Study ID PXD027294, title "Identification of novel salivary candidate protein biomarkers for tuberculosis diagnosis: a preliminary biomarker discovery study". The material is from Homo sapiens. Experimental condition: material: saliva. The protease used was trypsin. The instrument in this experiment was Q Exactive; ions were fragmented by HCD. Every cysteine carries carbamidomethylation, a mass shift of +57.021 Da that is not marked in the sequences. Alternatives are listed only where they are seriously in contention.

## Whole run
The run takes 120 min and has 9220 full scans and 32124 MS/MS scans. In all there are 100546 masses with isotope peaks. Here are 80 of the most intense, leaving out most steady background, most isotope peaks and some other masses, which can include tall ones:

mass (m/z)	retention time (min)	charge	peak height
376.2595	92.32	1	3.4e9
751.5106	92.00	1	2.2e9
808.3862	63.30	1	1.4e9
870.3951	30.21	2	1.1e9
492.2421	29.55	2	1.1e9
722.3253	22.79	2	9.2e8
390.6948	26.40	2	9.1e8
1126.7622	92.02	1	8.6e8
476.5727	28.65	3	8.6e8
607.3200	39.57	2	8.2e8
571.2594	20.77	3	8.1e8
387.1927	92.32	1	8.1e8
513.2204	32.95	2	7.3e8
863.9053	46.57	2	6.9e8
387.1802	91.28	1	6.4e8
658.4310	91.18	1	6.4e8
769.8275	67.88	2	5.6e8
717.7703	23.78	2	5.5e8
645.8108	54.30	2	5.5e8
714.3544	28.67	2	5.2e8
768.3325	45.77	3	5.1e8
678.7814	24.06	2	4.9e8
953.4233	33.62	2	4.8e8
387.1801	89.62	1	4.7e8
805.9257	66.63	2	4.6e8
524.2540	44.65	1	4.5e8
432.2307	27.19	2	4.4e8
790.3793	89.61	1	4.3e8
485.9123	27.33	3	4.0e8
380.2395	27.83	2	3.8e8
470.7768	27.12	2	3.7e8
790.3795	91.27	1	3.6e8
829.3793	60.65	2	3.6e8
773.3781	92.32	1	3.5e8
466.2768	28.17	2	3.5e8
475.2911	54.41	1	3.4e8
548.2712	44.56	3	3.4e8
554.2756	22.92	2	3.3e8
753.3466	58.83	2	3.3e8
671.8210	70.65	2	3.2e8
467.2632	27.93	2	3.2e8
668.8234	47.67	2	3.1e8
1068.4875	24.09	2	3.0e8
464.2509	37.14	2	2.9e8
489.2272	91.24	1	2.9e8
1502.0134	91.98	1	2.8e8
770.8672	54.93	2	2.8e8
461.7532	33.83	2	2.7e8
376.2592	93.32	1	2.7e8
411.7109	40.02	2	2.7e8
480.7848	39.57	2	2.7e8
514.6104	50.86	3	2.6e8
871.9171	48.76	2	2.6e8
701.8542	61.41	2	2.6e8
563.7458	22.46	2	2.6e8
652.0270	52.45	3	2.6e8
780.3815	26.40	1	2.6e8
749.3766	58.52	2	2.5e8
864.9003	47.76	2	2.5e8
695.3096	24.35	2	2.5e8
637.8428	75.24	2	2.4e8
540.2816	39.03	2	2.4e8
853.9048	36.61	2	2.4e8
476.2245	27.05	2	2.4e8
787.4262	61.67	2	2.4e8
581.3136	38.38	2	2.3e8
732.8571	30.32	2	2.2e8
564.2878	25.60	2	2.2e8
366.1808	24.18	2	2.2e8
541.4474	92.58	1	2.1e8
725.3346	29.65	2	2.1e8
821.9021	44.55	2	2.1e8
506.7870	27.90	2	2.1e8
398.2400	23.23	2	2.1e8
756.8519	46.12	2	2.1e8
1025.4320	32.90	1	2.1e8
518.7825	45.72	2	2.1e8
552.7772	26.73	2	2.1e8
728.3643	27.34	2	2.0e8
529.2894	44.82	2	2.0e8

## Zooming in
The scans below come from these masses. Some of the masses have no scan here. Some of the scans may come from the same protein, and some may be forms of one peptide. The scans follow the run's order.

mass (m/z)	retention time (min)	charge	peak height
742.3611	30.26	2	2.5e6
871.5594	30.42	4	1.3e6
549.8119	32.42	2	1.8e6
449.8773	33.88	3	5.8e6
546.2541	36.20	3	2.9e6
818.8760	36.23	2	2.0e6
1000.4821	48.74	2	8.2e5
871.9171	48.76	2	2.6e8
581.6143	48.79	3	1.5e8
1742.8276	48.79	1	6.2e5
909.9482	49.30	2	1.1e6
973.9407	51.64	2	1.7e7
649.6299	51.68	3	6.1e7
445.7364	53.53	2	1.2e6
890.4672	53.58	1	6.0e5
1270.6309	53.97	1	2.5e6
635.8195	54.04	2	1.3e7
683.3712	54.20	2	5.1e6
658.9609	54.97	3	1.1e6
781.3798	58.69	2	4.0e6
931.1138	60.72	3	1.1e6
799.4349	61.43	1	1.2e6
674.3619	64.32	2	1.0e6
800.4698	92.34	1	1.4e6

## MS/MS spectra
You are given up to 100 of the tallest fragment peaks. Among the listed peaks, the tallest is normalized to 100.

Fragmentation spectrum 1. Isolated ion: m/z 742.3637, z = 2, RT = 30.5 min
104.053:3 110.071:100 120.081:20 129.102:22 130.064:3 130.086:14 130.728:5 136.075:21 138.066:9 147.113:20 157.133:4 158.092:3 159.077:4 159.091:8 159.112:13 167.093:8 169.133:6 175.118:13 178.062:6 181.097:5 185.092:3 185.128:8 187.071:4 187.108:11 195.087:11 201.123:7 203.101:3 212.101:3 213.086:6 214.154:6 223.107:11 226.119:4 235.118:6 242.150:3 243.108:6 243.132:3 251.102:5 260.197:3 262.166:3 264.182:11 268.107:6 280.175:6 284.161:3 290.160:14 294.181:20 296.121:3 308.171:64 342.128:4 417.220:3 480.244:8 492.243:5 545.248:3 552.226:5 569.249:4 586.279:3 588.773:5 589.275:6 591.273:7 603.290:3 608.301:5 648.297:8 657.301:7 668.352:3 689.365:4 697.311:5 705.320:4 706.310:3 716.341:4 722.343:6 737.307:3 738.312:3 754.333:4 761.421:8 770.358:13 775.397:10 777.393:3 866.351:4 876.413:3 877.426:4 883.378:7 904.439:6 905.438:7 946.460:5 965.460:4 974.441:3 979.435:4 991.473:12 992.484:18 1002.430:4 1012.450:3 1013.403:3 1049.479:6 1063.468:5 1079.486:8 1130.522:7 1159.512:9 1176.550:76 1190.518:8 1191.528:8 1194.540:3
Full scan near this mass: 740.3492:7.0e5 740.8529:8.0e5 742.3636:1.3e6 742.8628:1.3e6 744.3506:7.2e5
Assignment: LGHPDT[Formyl]LNQGEFK (80%); something else (20%)
Source protein: Protein S100-A9 (S100A9, P06702), if the peptide is right
Explained peaks:
| m/z | ion |
|---|---|
| 110.071 | Imm-H |
| 120.081 | Imm-F |
| 129.102 | y1-H2O |
| 130.086 | y1-NH3 |
| 147.113 | y1 |
| 159.077 | internal-GE-CO |
| 167.093 | internal-GH-CO |
| 185.092 | internal-PD-CO |
| 187.071 | internal-GE |
| 195.087 | internal-GH |
| 213.086 | internal-PD |
| 235.118 | internal-HP |
| 243.108 | internal-NQ |
| 243.132 | internal-T[Formyl]L |
| 280.175 | a3 |
| 290.160 | b3-H2O |
| 294.181 | y2 |
| 308.171 | b3 |
| 342.128 | internal-PDT[Formyl] |
| 480.244 | y4 |
| 588.773 | y10^2+ |
| 589.275 | y10^2+ isotope |
| 591.273 | y5-NH3 |
| 608.301 | y5 |
| 648.297 | y11-H2O^2+ |
| 657.301 | y11^2+ |
| 697.311 | internal-PDT[Formyl]LNQ |
| 705.320 | y6-NH3 |
| 722.343 | y6 |
| 876.413 | b8 |
| 946.460 | y8-H2O |
| 1079.486 | y9 |
| 1159.512 | y10-NH3 |
| 1176.550 | y10 |

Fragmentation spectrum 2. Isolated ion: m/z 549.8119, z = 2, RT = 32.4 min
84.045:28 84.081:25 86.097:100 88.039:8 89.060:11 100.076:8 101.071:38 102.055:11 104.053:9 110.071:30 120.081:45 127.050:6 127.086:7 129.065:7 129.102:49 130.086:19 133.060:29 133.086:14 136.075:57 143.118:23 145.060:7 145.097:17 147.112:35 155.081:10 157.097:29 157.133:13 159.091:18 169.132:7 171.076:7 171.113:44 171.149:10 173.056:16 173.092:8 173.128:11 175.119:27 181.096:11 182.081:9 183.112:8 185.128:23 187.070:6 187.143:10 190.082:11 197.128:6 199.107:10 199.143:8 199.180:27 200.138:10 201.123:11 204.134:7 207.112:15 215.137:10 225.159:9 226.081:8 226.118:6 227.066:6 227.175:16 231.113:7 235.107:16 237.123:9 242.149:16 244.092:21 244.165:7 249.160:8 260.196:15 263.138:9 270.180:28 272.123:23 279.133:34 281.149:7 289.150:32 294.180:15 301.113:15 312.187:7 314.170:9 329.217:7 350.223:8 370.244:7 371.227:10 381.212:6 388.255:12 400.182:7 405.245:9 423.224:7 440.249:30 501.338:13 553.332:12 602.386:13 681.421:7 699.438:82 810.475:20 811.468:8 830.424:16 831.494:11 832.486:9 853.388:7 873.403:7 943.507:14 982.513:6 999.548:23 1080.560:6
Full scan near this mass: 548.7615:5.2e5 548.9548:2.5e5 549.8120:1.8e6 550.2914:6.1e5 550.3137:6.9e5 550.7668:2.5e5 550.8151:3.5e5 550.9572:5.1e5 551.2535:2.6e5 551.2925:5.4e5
Assignment: VGDQPTLQLK (99%)
Source protein: Interleukin-36 alpha (IL36A, Q9UHA7)
Explained peaks:
| m/z | ion |
|---|---|
| 84.045 | Imm-Q-NH3 |
| 84.081 | Imm-K-NH3 |
| 86.097 | Imm-L/I |
| 88.039 | Imm-D |
| 101.071 | Imm-Q |
| 129.102 | a2 |
| 130.086 | y1-NH3 |
| 147.112 | y1 |
| 157.097 | b2 |
| 260.196 | y2 |
| 272.123 | b3 |
| 301.113 | internal-GDQ |
| 350.223 | y6^2+ |
| 370.244 | y3-H2O |
| 371.227 | y3-NH3 |
| 388.255 | y3 |
| 400.182 | b4 |
| 405.245 | y7-H2O^2+ |
| 440.249 | internal-QPTL |
| 501.338 | y4 |
| 553.332 | internal-PTLQL |
| 602.386 | y5 |
| 699.438 | y6 |
| 810.475 | y7-NH3 |
| 982.513 | y9-NH3 |
| 999.548 | y9 |

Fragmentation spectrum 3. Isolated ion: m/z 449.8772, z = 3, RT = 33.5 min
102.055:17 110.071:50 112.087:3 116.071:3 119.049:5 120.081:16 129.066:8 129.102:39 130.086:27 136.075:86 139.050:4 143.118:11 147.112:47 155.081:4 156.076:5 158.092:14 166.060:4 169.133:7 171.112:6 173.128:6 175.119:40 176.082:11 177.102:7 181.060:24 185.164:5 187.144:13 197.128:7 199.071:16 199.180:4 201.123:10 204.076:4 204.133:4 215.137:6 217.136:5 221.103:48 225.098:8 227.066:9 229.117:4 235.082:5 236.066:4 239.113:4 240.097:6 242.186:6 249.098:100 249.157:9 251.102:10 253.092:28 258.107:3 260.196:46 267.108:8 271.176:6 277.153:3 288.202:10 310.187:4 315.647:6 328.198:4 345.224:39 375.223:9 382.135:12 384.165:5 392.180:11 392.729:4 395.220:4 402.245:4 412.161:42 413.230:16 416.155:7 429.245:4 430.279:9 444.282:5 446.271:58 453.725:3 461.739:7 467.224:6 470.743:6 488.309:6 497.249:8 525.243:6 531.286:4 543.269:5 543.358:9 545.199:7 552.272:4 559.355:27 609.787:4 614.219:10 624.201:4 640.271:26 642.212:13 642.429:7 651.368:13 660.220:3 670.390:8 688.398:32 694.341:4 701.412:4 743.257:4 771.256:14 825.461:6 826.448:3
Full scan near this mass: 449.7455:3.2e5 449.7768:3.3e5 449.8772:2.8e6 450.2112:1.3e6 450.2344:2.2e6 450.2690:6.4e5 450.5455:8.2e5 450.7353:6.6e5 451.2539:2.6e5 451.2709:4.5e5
Assignment: EDYDHEITGLR (99%)
Source protein: Pancreatic adenocarcinoma up-regulated factor (ZG16B, Q96DA0)
Explained peaks:
| m/z | ion |
|---|---|
| 102.055 | a1 |
| 110.071 | Imm-H |
| 112.087 | Imm-R-NH3 |
| 136.075 | Imm-Y |
| 158.092 | y1-NH3 |
| 175.119 | y1 |
| 227.066 | b2-H2O |
| 271.176 | y2-NH3 |
| 288.202 | y2 |
| 328.198 | y3-NH3 |
| 345.224 | y3 |
| 382.135 | internal-DHE |
| 413.230 | y7^2+ |
| 416.155 | internal-YDH |
| 429.245 | y4-NH3 |
| 446.271 | y4 |
| 461.739 | y8-H2O^2+ |
| 470.743 | y8^2+ |
| 543.269 | y9-H2O^2+ |
| 545.199 | internal-YDHE |
| 552.272 | y9^2+ |
| 559.355 | y5 |
| 609.787 | y10^2+ |
| 642.212 | b5-H2O |
| 660.220 | b5 |
| 670.390 | y6-H2O |
| 688.398 | y6 |
| 771.256 | b6-H2O |
| 825.461 | y7 |

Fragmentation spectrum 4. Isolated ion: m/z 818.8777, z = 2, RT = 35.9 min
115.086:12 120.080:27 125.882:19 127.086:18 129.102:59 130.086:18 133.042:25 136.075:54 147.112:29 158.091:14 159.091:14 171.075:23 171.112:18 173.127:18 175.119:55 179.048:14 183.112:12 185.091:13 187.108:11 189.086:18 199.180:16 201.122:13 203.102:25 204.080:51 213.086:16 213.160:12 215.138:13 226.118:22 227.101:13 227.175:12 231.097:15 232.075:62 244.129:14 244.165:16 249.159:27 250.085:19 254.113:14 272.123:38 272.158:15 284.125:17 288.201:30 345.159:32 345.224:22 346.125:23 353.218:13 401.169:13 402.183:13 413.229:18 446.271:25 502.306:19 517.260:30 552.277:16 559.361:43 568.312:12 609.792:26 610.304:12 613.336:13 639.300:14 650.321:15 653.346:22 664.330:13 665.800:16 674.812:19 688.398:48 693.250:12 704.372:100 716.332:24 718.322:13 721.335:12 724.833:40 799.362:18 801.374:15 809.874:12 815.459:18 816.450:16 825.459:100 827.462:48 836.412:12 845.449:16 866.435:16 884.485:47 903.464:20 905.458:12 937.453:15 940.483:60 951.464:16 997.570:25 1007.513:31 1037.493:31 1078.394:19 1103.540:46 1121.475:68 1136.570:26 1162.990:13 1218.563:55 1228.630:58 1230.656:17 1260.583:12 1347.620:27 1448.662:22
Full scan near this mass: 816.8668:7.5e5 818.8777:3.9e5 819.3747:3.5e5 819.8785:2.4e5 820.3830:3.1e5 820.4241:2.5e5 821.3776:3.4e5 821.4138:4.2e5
Compared with scan 3, the neutral mass is about 289.13 Da heavier. Recurring here: scan 3's y3, y4, y5, y6, y7, y7^2+, y9^2+ and y10^2+.
Assignment: STTEDYDHEITGLR (99%)
Source protein: Pancreatic adenocarcinoma up-regulated factor (ZG16B, Q96DA0)
Explained peaks:
| m/z | ion |
|---|---|
| 136.075 | Imm-Y |
| 158.091 | y1-NH3 |
| 171.075 | b2-H2O |
| 175.119 | y1 |
| 189.086 | b2 |
| 272.123 | b3-H2O |
| 272.158 | internal-ITG |
| 288.201 | y2 |
| 345.224 | y3 |
| 346.125 | internal-TED |
| 401.169 | b4-H2O |
| 413.229 | y7^2+ |
| 446.271 | y4 |
| 552.277 | y9^2+ |
| 559.361 | y5 |
| 609.792 | y10^2+ |
| 665.800 | y11-NH3^2+ |
| 688.398 | y6 |
| 716.332 | y12-NH3^2+ |
| 724.833 | y12^2+ |
| 809.874 | precursor-H2O^2+ |
| 825.459 | y7 |
| 940.483 | y8 |
| 1078.394 | b9 |
| 1103.540 | y9 |
| 1218.563 | y10 |
| 1347.620 | y11 |
| 1448.662 | y12 |

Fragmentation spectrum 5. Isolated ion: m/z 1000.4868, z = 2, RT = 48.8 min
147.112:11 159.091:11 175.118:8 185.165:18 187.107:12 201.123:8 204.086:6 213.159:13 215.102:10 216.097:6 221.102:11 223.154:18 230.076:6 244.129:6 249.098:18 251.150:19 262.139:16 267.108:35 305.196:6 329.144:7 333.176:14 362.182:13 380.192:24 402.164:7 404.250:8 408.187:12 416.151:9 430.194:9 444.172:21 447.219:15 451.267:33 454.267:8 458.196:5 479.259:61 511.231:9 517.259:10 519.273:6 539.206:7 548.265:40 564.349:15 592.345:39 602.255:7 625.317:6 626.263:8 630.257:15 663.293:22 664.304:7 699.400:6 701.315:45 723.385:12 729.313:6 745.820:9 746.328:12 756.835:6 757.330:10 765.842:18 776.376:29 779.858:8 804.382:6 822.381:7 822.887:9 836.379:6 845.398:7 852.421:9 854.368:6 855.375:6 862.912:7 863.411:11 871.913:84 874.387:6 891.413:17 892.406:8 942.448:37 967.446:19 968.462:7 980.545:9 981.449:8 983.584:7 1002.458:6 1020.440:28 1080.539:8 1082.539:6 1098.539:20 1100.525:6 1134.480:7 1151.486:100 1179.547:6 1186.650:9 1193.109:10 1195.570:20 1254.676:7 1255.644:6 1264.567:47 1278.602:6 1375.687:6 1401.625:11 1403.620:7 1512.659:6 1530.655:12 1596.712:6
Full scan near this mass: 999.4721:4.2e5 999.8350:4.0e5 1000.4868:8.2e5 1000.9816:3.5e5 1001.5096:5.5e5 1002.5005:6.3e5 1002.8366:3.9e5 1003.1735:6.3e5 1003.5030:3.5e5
Assignment: EKVIEHIMEDLDTNADK (99%)
Source protein: Protein S100-A9 (S100A9, P06702)
Explained peaks:
| m/z | ion |
|---|---|
| 147.112 | y1 |
| 185.165 | internal-VI-CO |
| 213.159 | internal-VI |
| 216.097 | internal-TN |
| 223.154 | internal-HI-CO |
| 244.129 | y2-H2O |
| 249.098 | internal-EH-H2O |
| 251.150 | internal-HI |
| 262.139 | y2 |
| 267.108 | internal-EH |
| 333.176 | y3 |
| 362.182 | internal-IEH-H2O |
| 380.192 | internal-IEH |
| 430.194 | y4-NH3 |
| 447.219 | y4 |
| 479.259 | internal-VIEH |
| 511.231 | internal-EHIM |
| 548.265 | y5 |
| 663.293 | y6 |
| 701.315 | y12^2+ |
| 756.835 | y13-H2O^2+ |
| 757.330 | y13-NH3^2+ |
| 765.842 | y13^2+ |
| 776.376 | y7 |
| 822.381 | y14^2+ |
| 822.887 | y14^2+ isotope |
| 862.912 | y15-H2O^2+ |
| 863.411 | y15-NH3^2+ |
| 871.913 | y15^2+ |
| 874.387 | y8-NH3 |
| 891.413 | y8 |
| 1020.440 | y9 |
| 1151.486 | y10 |
| 1264.567 | y11 |
| 1401.625 | y12 |
| 1512.659 | y13-H2O |
| 1530.655 | y13 |

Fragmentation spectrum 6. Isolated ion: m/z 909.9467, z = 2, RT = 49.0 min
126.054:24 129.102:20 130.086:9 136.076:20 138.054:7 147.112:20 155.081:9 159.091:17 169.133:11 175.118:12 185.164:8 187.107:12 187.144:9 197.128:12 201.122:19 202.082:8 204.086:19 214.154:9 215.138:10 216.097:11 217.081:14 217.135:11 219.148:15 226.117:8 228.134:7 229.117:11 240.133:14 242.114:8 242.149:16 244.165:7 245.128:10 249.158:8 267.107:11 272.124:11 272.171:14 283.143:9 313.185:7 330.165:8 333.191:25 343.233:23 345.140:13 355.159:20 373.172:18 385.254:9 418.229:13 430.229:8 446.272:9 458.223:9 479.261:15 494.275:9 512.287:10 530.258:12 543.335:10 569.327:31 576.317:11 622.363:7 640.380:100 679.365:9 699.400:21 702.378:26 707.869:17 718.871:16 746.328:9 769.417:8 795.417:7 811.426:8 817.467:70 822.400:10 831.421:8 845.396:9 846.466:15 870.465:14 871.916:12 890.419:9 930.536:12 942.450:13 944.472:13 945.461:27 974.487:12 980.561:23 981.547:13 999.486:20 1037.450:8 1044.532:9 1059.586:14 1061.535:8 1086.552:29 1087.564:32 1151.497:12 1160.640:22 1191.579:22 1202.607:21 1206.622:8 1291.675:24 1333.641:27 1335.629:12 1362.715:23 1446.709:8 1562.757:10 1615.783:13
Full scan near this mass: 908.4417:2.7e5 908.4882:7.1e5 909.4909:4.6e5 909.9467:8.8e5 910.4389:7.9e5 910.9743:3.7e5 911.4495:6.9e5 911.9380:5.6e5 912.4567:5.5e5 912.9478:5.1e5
Assignment: EKDIMDLYNQPEPVK (99%)
Source protein: Interleukin-36 alpha (IL36A, Q9UHA7)
Explained peaks:
| m/z | ion |
|---|---|
| 129.102 | y1-H2O |
| 130.086 | y1-NH3 |
| 136.076 | Imm-Y |
| 147.112 | y1 |
| 240.133 | b2-H2O |
| 343.233 | y3 |
| 355.159 | b3-H2O |
| 373.172 | b3 |
| 569.327 | y5 |
| 679.365 | y6-H2O |
| 811.426 | y7 |
| 845.396 | b7 |
| 974.487 | y8 |
| 1087.564 | y9 |
| 1202.607 | y10 |
| 1333.641 | y11 |
| 1446.709 | y12 |
Likely interfering peptide: AASDIAMTELPPTHPIR, charge 2, m/z 910.48; its peaks: y1 175.118, b4 345.140, y3 385.254, b5 458.223, y7 817.467, y9 1059.586, y10 1160.640, y11 1291.675, y12 1362.715

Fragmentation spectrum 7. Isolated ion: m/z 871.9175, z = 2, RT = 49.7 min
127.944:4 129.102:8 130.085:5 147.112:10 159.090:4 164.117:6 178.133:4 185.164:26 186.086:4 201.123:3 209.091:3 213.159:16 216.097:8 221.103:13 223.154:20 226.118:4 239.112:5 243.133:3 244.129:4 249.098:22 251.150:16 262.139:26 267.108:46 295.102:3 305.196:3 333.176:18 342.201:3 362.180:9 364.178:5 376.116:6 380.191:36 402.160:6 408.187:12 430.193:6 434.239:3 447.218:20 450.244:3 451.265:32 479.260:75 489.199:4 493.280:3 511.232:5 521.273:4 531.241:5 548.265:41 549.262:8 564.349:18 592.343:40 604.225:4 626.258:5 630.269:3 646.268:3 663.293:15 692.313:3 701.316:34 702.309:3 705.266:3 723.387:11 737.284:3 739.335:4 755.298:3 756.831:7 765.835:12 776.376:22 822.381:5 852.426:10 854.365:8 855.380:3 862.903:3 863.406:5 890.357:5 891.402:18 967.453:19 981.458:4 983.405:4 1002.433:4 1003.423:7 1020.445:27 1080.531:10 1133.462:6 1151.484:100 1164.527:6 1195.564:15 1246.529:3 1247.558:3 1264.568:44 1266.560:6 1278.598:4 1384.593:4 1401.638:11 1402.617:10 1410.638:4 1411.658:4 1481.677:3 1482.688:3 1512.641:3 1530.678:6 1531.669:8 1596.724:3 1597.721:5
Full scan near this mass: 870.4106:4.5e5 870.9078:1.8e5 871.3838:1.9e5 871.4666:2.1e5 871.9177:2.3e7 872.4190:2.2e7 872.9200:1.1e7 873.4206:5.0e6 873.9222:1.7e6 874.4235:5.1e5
Compared with scan 5, this peptide measures about 257.14 Da lighter. Recurring here: scan 5's y9, y10, y11, y12, y12^2+, y13, y13^2+ and y14^2+.
Assignment: VIEHIMEDLDTNADK (99%)
Source protein: Protein S100-A9 (S100A9, P06702)
Explained peaks:
| m/z | ion |
|---|---|
| 129.102 | y1-H2O |
| 130.085 | y1-NH3 |
| 147.112 | y1 |
| 185.164 | a2 |
| 186.086 | internal-NA |
| 213.159 | b2 |
| 216.097 | internal-TN |
| 223.154 | internal-HI-CO |
| 239.112 | internal-EH-CO |
| 243.133 | internal-IE |
| 244.129 | y2-H2O |
| 249.098 | internal-EH-H2O |
| 251.150 | internal-HI |
| 262.139 | y2 |
| 267.108 | internal-EH |
| 333.176 | y3 |
| 342.201 | b3 |
| 362.180 | internal-IEH-H2O |
| 376.116 | internal-MED |
| 380.191 | internal-IEH |
| 402.160 | internal-DTNA |
| 430.193 | y4-NH3 |
| 447.218 | y4 |
| 451.265 | a4 |
| 479.260 | b4 |
| 489.199 | internal-IMED |
| 511.232 | internal-EHIM |
| 531.241 | y5-NH3 |
| 548.265 | y5 |
| 564.349 | a5 |
| 592.343 | b5 |
| 646.268 | y6-NH3 |
| 663.293 | y6 |
| 692.313 | y12-H2O^2+ |
| 701.316 | y12^2+ |
| 723.387 | b6 |
| 756.831 | y13-H2O^2+ |
| 765.835 | y13^2+ |
| 776.376 | y7 |
| 822.381 | y14^2+ |
| 852.426 | b7 |
| 862.903 | precursor-H2O^2+ |
| 863.406 | precursor-NH3^2+ |
| 891.402 | y8 |
| 967.453 | b8 |
| 1002.433 | y9-H2O |
| 1003.423 | y9-NH3 |
| 1020.445 | y9 |
| 1080.531 | b9 |
| 1151.484 | y10 |
| 1195.564 | b10 |
| 1264.568 | y11 |
| 1278.598 | b11-H2O |
| 1384.593 | y12-NH3 |
| 1401.638 | y12 |
| 1481.677 | b13 |
| 1482.688 | b13 isotope |
| 1530.678 | y13 |
| 1531.669 | y13 isotope |
| 1596.724 | b14 |
| 1597.721 | b14 isotope |

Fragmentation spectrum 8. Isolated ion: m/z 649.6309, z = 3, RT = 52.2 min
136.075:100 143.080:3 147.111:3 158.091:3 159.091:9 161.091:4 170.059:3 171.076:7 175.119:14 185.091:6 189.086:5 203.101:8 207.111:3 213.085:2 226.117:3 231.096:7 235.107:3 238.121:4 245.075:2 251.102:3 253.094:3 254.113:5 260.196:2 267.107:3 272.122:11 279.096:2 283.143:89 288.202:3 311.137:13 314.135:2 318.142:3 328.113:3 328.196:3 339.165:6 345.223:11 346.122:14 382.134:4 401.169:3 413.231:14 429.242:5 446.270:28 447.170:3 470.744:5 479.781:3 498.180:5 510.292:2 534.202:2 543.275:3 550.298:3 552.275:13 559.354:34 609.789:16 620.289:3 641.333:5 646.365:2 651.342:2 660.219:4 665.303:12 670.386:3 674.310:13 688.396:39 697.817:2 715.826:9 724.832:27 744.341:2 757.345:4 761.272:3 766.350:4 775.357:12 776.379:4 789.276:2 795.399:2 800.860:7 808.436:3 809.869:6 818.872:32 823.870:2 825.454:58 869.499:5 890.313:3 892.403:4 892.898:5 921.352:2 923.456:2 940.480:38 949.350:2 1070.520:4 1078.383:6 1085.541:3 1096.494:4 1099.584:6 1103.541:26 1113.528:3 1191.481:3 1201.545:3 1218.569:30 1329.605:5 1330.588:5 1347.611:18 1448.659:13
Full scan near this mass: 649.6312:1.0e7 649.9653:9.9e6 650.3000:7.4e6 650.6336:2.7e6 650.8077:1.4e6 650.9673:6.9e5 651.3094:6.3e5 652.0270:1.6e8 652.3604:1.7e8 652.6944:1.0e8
Compared with scan 4, the neutral mass is about 310.13 Da heavier. The peaks in common include scan 4's y8, y9, y9^2+, y10, y10^2+, y11, y12 and y12^2+.
Assignment: YFSTTEDYDHEITGLR (99%)
Source protein: Pancreatic adenocarcinoma up-regulated factor (ZG16B, Q96DA0)
Explained peaks:
| m/z | ion |
|---|---|
| 136.075 | Imm-Y |
| 158.091 | y1-NH3 |
| 161.091 | internal-ST-CO |
| 171.076 | internal-ST-H2O |
| 175.119 | y1 |
| 185.091 | internal-TT-H2O |
| 189.086 | internal-ST |
| 203.101 | internal-TT |
| 207.111 | internal-FS-CO |
| 213.085 | internal-TE-H2O |
| 231.096 | internal-TE |
| 235.107 | internal-FS |
| 245.075 | internal-ED |
| 251.102 | internal-DY-CO |
| 253.094 | internal-DH |
| 267.107 | internal-HE |
| 279.096 | internal-DY |
| 283.143 | a2 |
| 288.202 | y2 |
| 311.137 | b2 |
| 328.113 | internal-TED-H2O |
| 328.196 | y3-NH3 |
| 345.223 | y3 |
| 346.122 | internal-TED |
| 382.134 | internal-DHE |
| 413.231 | y7^2+ |
| 429.242 | y4-NH3 |
| 446.270 | y4 |
| 447.170 | internal-TTED |
| 470.744 | y8^2+ |
| 543.275 | y9-H2O^2+ |
| 552.275 | y9^2+ |
| 559.354 | y5 |
| 609.789 | y10^2+ |
| 665.303 | y11-H2O^2+ |
| 670.386 | y6-H2O |
| 674.310 | y11^2+ |
| 688.396 | y6 |
| 715.826 | y12-H2O^2+ |
| 724.832 | y12^2+ |
| 766.350 | y13-H2O^2+ |
| 775.357 | y13^2+ |
| 809.869 | y14-H2O^2+ |
| 818.872 | y14^2+ |
| 825.454 | y7 |
| 892.403 | y15^2+ |
| 892.898 | y15^2+ isotope |
| 923.456 | y8-NH3 |
| 940.480 | y8 |
| 1085.541 | y9-H2O |
| 1103.541 | y9 |
| 1201.545 | y10-NH3 |
| 1218.569 | y10 |
| 1329.605 | y11-H2O |
| 1330.588 | y11-NH3 |
| 1347.611 | y11 |
| 1448.659 | y12 |

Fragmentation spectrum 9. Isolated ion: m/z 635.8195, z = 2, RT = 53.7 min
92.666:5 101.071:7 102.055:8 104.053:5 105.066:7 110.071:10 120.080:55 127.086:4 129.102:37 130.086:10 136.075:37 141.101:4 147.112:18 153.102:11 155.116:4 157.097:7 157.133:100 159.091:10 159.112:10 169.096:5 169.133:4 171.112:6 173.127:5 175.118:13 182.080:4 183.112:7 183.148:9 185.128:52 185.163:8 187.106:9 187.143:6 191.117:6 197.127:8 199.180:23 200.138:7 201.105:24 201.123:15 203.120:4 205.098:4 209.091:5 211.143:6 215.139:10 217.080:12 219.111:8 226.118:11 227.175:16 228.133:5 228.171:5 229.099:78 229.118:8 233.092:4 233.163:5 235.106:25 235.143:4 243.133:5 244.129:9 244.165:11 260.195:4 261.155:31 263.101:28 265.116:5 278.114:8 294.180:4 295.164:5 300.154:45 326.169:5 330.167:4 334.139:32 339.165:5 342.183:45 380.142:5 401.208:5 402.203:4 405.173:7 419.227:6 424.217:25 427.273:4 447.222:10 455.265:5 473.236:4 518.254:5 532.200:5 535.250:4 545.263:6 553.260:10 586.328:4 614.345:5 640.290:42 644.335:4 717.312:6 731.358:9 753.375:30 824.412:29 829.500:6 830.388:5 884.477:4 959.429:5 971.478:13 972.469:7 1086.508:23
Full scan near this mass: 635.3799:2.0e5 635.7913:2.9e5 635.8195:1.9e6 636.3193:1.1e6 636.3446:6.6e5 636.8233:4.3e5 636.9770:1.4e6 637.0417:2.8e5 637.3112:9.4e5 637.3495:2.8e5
Assignment: ALDFAISEYNK (99%)
Source protein: Cystatin-D (CST5, P28325)
Explained peaks:
| m/z | ion |
|---|---|
| 102.055 | Imm-E |
| 120.080 | Imm-F |
| 129.102 | y1-H2O |
| 130.086 | y1-NH3 |
| 136.075 | Imm-Y |
| 147.112 | y1 |
| 157.133 | a2 |
| 173.127 | internal-IS-CO |
| 183.112 | internal-IS-H2O |
| 185.128 | b2 |
| 191.117 | internal-FA-CO |
| 201.123 | internal-IS |
| 217.080 | internal-SE |
| 219.111 | internal-FA |
| 229.118 | internal-LD |
| 235.106 | internal-DF-CO |
| 244.129 | y2-NH3 |
| 261.155 | y2 |
| 263.101 | internal-DF |
| 278.114 | internal-YN |
| 300.154 | b3 |
| 330.167 | internal-ISE |
| 334.139 | internal-DFA |
| 380.142 | internal-SEY |
| 419.227 | a4 |
| 424.217 | y3 |
| 447.222 | b4 |
| 518.254 | b5 |
| 535.250 | y4-H2O |
| 553.260 | y4 |
| 640.290 | y5 |
| 753.375 | y6 |
| 824.412 | y7 |
| 971.478 | y8 |
| 1086.508 | y9 |

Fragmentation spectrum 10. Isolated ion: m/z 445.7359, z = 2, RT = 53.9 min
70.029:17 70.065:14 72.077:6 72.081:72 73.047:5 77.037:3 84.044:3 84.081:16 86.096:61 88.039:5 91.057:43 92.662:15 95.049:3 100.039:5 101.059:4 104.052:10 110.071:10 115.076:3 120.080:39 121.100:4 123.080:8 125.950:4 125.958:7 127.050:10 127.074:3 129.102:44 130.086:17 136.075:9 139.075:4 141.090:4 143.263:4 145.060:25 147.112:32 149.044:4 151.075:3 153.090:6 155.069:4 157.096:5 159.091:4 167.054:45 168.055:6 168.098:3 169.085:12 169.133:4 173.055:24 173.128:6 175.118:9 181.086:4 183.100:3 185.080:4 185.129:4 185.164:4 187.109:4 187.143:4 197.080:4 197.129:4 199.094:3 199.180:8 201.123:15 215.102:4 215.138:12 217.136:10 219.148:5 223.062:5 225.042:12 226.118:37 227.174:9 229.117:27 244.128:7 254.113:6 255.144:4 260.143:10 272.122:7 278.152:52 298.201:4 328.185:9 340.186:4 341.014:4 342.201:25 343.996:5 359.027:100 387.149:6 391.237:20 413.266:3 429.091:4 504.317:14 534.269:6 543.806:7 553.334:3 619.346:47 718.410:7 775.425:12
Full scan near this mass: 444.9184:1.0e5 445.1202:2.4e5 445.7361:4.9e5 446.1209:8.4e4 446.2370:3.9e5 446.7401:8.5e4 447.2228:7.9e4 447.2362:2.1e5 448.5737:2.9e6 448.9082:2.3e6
Assignment: N[Deamidated]GVDLLMK (99%)
Source protein: Actin-related protein 2/3 complex subunit 5 (ARPC5, O15511) (or a close relative)
Explained peaks:
| m/z | ion |
|---|---|
| 72.081 | Imm-V |
| 84.081 | Imm-K-NH3 |
| 86.096 | Imm-L/I |
| 88.039 | a1 |
| 104.052 | Imm-M |
| 129.102 | y1-H2O |
| 130.086 | y1-NH3 |
| 145.060 | a2 |
| 147.112 | y1 |
| 173.055 | b2 |
| 244.128 | a3 |
| 254.113 | b3-H2O |
| 260.143 | y2-H2O |
| 272.122 | b3 |
| 278.152 | y2 |
| 328.185 | internal-VDL |
| 342.201 | internal-DLL |
| 387.149 | b4 |
| 391.237 | y3 |
| 504.317 | y4 |
| 619.346 | y5 |
| 718.410 | y6 |
| 775.425 | y7 |

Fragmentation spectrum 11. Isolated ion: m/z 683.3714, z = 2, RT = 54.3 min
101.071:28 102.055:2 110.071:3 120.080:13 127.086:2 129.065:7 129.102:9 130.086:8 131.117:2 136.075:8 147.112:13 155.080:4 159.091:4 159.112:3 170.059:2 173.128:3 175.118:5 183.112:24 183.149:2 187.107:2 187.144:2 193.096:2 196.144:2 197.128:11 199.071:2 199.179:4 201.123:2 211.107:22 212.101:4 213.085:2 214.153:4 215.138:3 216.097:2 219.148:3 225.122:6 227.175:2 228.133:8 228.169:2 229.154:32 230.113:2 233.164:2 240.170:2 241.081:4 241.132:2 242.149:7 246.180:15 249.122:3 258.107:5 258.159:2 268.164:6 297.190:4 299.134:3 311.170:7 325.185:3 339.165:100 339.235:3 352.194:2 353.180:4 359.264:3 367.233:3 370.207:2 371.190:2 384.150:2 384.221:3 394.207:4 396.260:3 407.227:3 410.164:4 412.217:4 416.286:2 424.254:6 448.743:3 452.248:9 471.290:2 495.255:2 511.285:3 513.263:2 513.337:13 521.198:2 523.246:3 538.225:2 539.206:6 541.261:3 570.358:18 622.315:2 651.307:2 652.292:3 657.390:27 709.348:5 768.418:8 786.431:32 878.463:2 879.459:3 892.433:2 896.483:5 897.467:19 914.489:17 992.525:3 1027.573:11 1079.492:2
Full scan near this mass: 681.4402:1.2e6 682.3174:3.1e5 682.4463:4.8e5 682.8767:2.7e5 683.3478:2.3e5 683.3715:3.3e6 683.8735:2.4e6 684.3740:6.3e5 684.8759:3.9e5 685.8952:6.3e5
Assignment: IGGPAPSPSVLNVTG (35%); something else (65%)
Source protein: Tyrosine-protein kinase receptor TYRO3 (TYRO3, Q06418), if the peptide is right
Explained peaks:
| m/z | ion |
|---|---|
| 228.133 | b3 |
| 297.190 | a4 |
| 325.185 | b4 |
| 768.418 | y8-H2O |
| 786.431 | y8 |

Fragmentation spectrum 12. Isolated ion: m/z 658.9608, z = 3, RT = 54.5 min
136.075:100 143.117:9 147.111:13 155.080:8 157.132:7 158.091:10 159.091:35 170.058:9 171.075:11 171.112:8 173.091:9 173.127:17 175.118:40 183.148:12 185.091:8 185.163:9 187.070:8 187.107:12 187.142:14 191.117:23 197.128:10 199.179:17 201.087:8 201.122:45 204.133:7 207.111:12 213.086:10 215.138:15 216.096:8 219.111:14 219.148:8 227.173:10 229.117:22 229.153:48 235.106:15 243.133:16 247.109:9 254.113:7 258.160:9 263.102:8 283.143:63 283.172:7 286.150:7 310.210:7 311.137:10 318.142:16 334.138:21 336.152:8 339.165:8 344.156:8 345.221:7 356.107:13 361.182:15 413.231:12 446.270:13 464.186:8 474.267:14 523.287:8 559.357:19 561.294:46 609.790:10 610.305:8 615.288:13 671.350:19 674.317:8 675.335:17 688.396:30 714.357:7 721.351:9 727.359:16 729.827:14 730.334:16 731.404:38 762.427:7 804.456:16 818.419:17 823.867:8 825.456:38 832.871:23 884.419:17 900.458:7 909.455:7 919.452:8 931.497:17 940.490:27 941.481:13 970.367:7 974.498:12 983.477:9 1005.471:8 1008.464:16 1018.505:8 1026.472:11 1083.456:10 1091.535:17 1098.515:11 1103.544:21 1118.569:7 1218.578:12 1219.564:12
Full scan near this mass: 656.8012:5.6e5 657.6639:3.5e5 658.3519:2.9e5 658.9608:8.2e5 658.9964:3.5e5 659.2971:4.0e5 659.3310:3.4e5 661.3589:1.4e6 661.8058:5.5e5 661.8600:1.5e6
Assignment: YFS[Formyl]TTEDYDHEITGLR (40%); YFSTT[Formyl]EDYDHEITGLR (25%); YFST[Formyl]TEDYDHEITGLR (25%)
The peaks do not settle the modification site.
Source protein: Pancreatic adenocarcinoma up-regulated factor (ZG16B, Q96DA0)
Explained peaks, taking the likeliest candidate:
| m/z | ion |
|---|---|
| 136.075 | Imm-Y |
| 158.091 | y1-NH3 |
| 175.118 | y1 |
| 283.143 | a2 |
| 311.137 | b2 |
| 345.221 | y3 |
| 413.231 | y7^2+ |
| 446.270 | y4 |
| 559.357 | y5 |
| 609.790 | y10^2+ |
| 674.317 | y11^2+ |
| 688.396 | y6 |
| 823.867 | y14-H2O^2+ |
| 825.456 | y7 |
| 832.871 | y14^2+ |
| 940.490 | y8 |
| 1103.544 | y9 |
| 1218.578 | y10 |

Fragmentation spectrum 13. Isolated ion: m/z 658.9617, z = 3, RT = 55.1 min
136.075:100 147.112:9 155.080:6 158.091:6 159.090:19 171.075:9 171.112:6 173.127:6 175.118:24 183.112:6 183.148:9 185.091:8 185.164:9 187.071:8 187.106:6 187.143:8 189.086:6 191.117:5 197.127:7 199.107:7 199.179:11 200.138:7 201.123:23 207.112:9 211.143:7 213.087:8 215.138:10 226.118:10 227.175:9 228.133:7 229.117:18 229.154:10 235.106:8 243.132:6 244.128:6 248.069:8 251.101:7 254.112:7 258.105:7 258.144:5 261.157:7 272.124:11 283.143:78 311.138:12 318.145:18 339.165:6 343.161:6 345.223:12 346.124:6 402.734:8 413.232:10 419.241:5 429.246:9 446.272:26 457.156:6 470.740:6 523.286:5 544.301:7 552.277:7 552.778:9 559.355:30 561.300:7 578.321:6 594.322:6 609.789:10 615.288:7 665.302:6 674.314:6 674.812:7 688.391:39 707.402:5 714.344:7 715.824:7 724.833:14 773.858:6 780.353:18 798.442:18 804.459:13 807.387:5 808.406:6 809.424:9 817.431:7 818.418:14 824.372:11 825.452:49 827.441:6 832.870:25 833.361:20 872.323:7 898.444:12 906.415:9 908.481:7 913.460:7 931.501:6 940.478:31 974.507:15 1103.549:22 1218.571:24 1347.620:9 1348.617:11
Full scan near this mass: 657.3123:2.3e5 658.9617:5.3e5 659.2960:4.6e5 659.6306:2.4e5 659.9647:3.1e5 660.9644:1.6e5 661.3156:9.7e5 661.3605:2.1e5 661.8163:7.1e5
Compared with scan 8, the neutral mass is about 27.99 Da heavier. Recurring here: that scan's y8^2+, y9, y9^2+, y10, y10^2+, y11, y11^2+ and y12^2+. Shifted by that mass, divided by the ion's charge: that scan's y14^2+ to 832.870, y15^2+ to 906.415.
Assignment: YFS[Formyl]TTEDYDHEITGLR (55%); YFST[Formyl]TEDYDHEITGLR (35%)
The peaks do not settle the modification site.
Source protein: Pancreatic adenocarcinoma up-regulated factor (ZG16B, Q96DA0)
Explained peaks, taking the likeliest candidate:
| m/z | ion |
|---|---|
| 136.075 | Imm-Y |
| 158.091 | y1-NH3 |
| 171.112 | internal-GL |
| 175.118 | y1 |
| 187.143 | internal-IT-CO |
| 197.127 | internal-IT-H2O |
| 215.138 | internal-IT |
| 243.132 | internal-EI |
| 283.143 | a2 |
| 311.138 | b2 |
| 345.223 | y3 |
| 346.124 | internal-TED |
| 413.232 | y7^2+ |
| 429.246 | y4-NH3 |
| 446.272 | y4 |
| 470.740 | y8^2+ |
| 552.277 | y9^2+ |
| 552.778 | y9^2+ isotope |
| 559.355 | y5 |
| 609.789 | y10^2+ |
| 665.302 | y11-H2O^2+ |
| 674.314 | y11^2+ |
| 674.812 | y11^2+ isotope |
| 688.391 | y6 |
| 715.824 | y12-H2O^2+ |
| 724.833 | y12^2+ |
| 825.452 | y7 |
| 832.870 | y14^2+ |
| 872.323 | b7 |
| 906.415 | y15^2+ |
| 940.478 | y8 |
| 1103.549 | y9 |
| 1218.571 | y10 |
| 1347.620 | y11 |
| 1348.617 | y11 isotope |

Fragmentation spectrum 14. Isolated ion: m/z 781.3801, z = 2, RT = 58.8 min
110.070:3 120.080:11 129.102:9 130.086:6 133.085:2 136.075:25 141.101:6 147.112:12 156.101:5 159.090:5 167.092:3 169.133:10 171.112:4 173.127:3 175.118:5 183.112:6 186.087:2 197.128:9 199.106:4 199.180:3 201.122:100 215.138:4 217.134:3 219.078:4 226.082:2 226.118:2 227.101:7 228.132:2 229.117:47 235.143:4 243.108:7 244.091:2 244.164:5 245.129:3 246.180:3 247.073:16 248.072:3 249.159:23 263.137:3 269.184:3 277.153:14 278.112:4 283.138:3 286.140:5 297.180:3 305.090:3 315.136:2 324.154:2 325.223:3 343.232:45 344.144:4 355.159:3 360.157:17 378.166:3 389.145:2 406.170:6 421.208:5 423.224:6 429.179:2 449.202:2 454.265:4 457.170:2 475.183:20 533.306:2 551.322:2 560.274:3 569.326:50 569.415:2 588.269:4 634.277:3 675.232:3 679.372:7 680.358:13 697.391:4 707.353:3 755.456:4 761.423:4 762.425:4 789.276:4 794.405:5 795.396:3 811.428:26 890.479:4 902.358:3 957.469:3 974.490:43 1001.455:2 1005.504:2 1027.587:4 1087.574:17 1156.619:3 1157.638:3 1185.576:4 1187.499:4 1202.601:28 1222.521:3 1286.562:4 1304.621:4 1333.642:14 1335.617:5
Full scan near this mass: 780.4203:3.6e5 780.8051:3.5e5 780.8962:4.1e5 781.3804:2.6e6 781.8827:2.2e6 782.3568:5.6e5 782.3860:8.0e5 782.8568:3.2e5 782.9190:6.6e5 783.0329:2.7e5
Compared with scan 6, this peptide measures about 257.13 Da lighter. The peaks in common include that scan's y1, y3, y5, y7, y8, y9, y10 and y11. Moved by the same mass: that scan's b7 to 588.269 (b5 here).
Assignment: DIMDLYNQPEPVK (99%)
Source protein: Interleukin-36 alpha (IL36A, Q9UHA7)
Explained peaks:
| m/z | ion |
|---|---|
| 129.102 | y1-H2O |
| 130.086 | y1-NH3 |
| 136.075 | Imm-Y |
| 147.112 | y1 |
| 169.133 | internal-PV-CO |
| 197.128 | internal-PV |
| 199.106 | internal-PE-CO |
| 201.122 | a2 |
| 217.134 | internal-IM-CO |
| 219.078 | internal-MD-CO |
| 226.118 | internal-QP |
| 227.101 | internal-PE |
| 229.117 | b2 |
| 243.108 | internal-NQ |
| 245.129 | internal-IM |
| 246.180 | y2 |
| 247.073 | internal-MD |
| 249.159 | internal-LY-CO |
| 277.153 | internal-LY |
| 278.112 | internal-YN |
| 324.154 | internal-PEP |
| 325.223 | y3-H2O |
| 343.232 | y3 |
| 355.159 | internal-QPE |
| 360.157 | b3 |
| 406.170 | internal-YNQ |
| 423.224 | internal-PEPV |
| 454.265 | y4-H2O |
| 457.170 | b4-H2O |
| 475.183 | b4 |
| 560.274 | a5 |
| 569.326 | y5 |
| 588.269 | b5 |
| 679.372 | y6-H2O |
| 680.358 | y6-NH3 |
| 697.391 | y6 |
| 794.405 | y7-NH3 |
| 811.428 | y7 |
| 957.469 | y8-NH3 |
| 974.490 | y8 |
| 1087.574 | y9 |
| 1185.576 | y10-NH3 |
| 1202.601 | y10 |
| 1333.642 | y11 |

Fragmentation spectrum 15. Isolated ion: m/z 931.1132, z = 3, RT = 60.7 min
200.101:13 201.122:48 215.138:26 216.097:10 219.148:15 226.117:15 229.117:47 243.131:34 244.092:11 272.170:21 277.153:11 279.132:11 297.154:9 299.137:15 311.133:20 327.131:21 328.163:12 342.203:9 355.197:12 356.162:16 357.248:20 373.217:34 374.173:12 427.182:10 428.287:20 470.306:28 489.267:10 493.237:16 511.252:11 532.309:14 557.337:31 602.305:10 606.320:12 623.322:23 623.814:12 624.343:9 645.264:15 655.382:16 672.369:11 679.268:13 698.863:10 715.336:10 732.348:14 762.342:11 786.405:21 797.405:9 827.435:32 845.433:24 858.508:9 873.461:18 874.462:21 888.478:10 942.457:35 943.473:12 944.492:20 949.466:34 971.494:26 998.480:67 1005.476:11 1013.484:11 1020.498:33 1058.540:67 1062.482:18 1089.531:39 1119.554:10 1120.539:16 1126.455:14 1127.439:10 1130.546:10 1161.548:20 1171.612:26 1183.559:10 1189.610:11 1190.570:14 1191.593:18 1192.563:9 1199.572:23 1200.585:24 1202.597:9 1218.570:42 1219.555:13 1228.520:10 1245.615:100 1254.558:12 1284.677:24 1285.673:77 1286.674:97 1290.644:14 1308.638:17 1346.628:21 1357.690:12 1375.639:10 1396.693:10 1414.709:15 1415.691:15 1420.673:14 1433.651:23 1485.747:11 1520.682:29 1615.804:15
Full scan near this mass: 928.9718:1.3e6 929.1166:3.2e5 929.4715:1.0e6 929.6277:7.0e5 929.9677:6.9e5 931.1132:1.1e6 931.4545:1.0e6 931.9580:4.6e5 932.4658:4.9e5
Assignment: QAQVTLIDATTCN[Deamidated]EPQAYNDAITPR (45%); QAQVTLIDATTCNEPQAYNDAITPR via the M+1 peak (30%); Q[Deamidated]AQVTLIDATTCNEPQAYNDAITPR (10%); something else (15%)
Source protein: Transmembrane protease serine 11E (TMPRSS11E, Q9UL52), if the peptide is right
Explained peaks, taking the likeliest candidate:
| m/z | ion |
|---|---|
| 200.101 | b2 |
| 272.170 | y2 |
| 311.133 | b3-NH3 |
| 328.163 | b3 |
| 373.217 | y3 |
| 511.252 | b5-NH3 |
| 557.337 | y5 |
| 623.322 | y11^2+ |
| 672.369 | y6 |
| 786.405 | y7 |
| 949.466 | y8 |
| 1020.498 | y9 |
| 1130.546 | y10-H2O |
| 1245.615 | y11 |

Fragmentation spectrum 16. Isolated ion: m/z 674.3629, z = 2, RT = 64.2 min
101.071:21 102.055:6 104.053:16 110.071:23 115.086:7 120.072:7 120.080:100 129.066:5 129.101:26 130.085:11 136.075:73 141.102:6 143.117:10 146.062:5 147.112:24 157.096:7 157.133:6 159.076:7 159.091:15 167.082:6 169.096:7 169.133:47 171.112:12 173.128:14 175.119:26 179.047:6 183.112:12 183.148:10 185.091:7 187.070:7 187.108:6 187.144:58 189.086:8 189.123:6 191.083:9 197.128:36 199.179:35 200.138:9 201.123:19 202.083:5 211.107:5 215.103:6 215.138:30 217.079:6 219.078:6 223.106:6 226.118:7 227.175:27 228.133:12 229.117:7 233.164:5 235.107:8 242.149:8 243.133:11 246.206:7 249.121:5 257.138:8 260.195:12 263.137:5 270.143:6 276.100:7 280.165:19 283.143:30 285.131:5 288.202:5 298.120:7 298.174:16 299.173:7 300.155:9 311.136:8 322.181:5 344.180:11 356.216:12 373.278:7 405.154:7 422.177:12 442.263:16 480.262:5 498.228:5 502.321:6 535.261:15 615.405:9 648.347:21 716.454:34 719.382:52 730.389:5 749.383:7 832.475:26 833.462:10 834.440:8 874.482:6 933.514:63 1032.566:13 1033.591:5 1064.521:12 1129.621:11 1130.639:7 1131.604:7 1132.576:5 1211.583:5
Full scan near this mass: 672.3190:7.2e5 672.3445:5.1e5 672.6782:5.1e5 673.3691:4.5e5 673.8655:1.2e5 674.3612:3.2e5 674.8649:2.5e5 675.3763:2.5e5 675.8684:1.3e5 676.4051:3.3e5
Assignment: MSPVTIALISCR (99%)
Source protein: Interleukin-36 alpha (IL36A, Q9UHA7)
Explained peaks:
| m/z | ion |
|---|---|
| 104.053 | Imm-M |
| 175.119 | y1 |
| 191.083 | a2 |
| 219.078 | b2 |
| 298.120 | b3-H2O |
| 405.154 | y3-NH3 |
| 422.177 | y3 |
| 498.228 | b5-H2O |
| 535.261 | y4 |
| 648.347 | y5 |
| 719.382 | y6 |
| 832.475 | y7 |
| 933.514 | y8 |
| 1032.566 | y9 |
| 1129.621 | y10 |

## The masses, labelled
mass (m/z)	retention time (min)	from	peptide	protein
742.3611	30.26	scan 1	LGHPDT[Formyl]LNQGEFK (uncertain)	S100A9, if the peptide is right
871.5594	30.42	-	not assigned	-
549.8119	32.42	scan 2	VGDQPTLQLK	IL36A
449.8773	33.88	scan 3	EDYDHEITGLR	ZG16B
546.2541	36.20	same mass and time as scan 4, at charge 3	STTEDYDHEITGLR	ZG16B
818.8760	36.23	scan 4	STTEDYDHEITGLR	ZG16B
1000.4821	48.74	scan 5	EKVIEHIMEDLDTNADK	S100A9
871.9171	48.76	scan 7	VIEHIMEDLDTNADK	S100A9
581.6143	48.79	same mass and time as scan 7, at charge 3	VIEHIMEDLDTNADK	S100A9
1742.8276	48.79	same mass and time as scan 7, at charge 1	VIEHIMEDLDTNADK	S100A9
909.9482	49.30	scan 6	EKDIMDLYNQPEPVK	IL36A
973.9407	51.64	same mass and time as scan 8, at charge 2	YFSTTEDYDHEITGLR	ZG16B
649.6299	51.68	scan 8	YFSTTEDYDHEITGLR	ZG16B
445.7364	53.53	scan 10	N[Deamidated]GVDLLMK	ARPC5 (or a close relative)
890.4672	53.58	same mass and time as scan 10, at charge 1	N[Deamidated]GVDLLMK	ARPC5 (or a close relative)
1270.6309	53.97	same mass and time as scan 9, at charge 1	ALDFAISEYNK	CST5
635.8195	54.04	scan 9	ALDFAISEYNK	CST5
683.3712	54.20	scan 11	IGGPAPSPSVLNVTG (only a guess)	TYRO3, if the peptide is right
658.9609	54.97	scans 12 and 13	YFS[Formyl]TTEDYDHEITGLR (site uncertain)	ZG16B
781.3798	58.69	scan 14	DIMDLYNQPEPVK	IL36A
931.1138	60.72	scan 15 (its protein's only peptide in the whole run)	QAQVTLIDATTCN[Deamidated]EPQAYNDAITPR (only a guess)	TMPRSS11E, if the peptide is right (rests on one peptide)
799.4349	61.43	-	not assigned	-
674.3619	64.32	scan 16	MSPVTIALISCR	IL36A
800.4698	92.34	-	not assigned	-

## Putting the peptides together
- Scans 2, 6, 14 and 16: 4 peptides of Interleukin-36 alpha (IL36A, Q9UHA7). These scans cover residues 39-50 and 79-103 of its 158 residues.
- Scans 3, 4, 8, 12 and 13: 3 peptides of Pancreatic adenocarcinoma up-regulated factor (ZG16B, Q96DA0). These scans cover residues 27-42 of its 172 residues.
- Scans 5 and 7: 2 peptides of Protein S100-A9 (S100A9, P06702). These scans cover residues 56-72 of its 114 residues. Scan 1 may belong here too.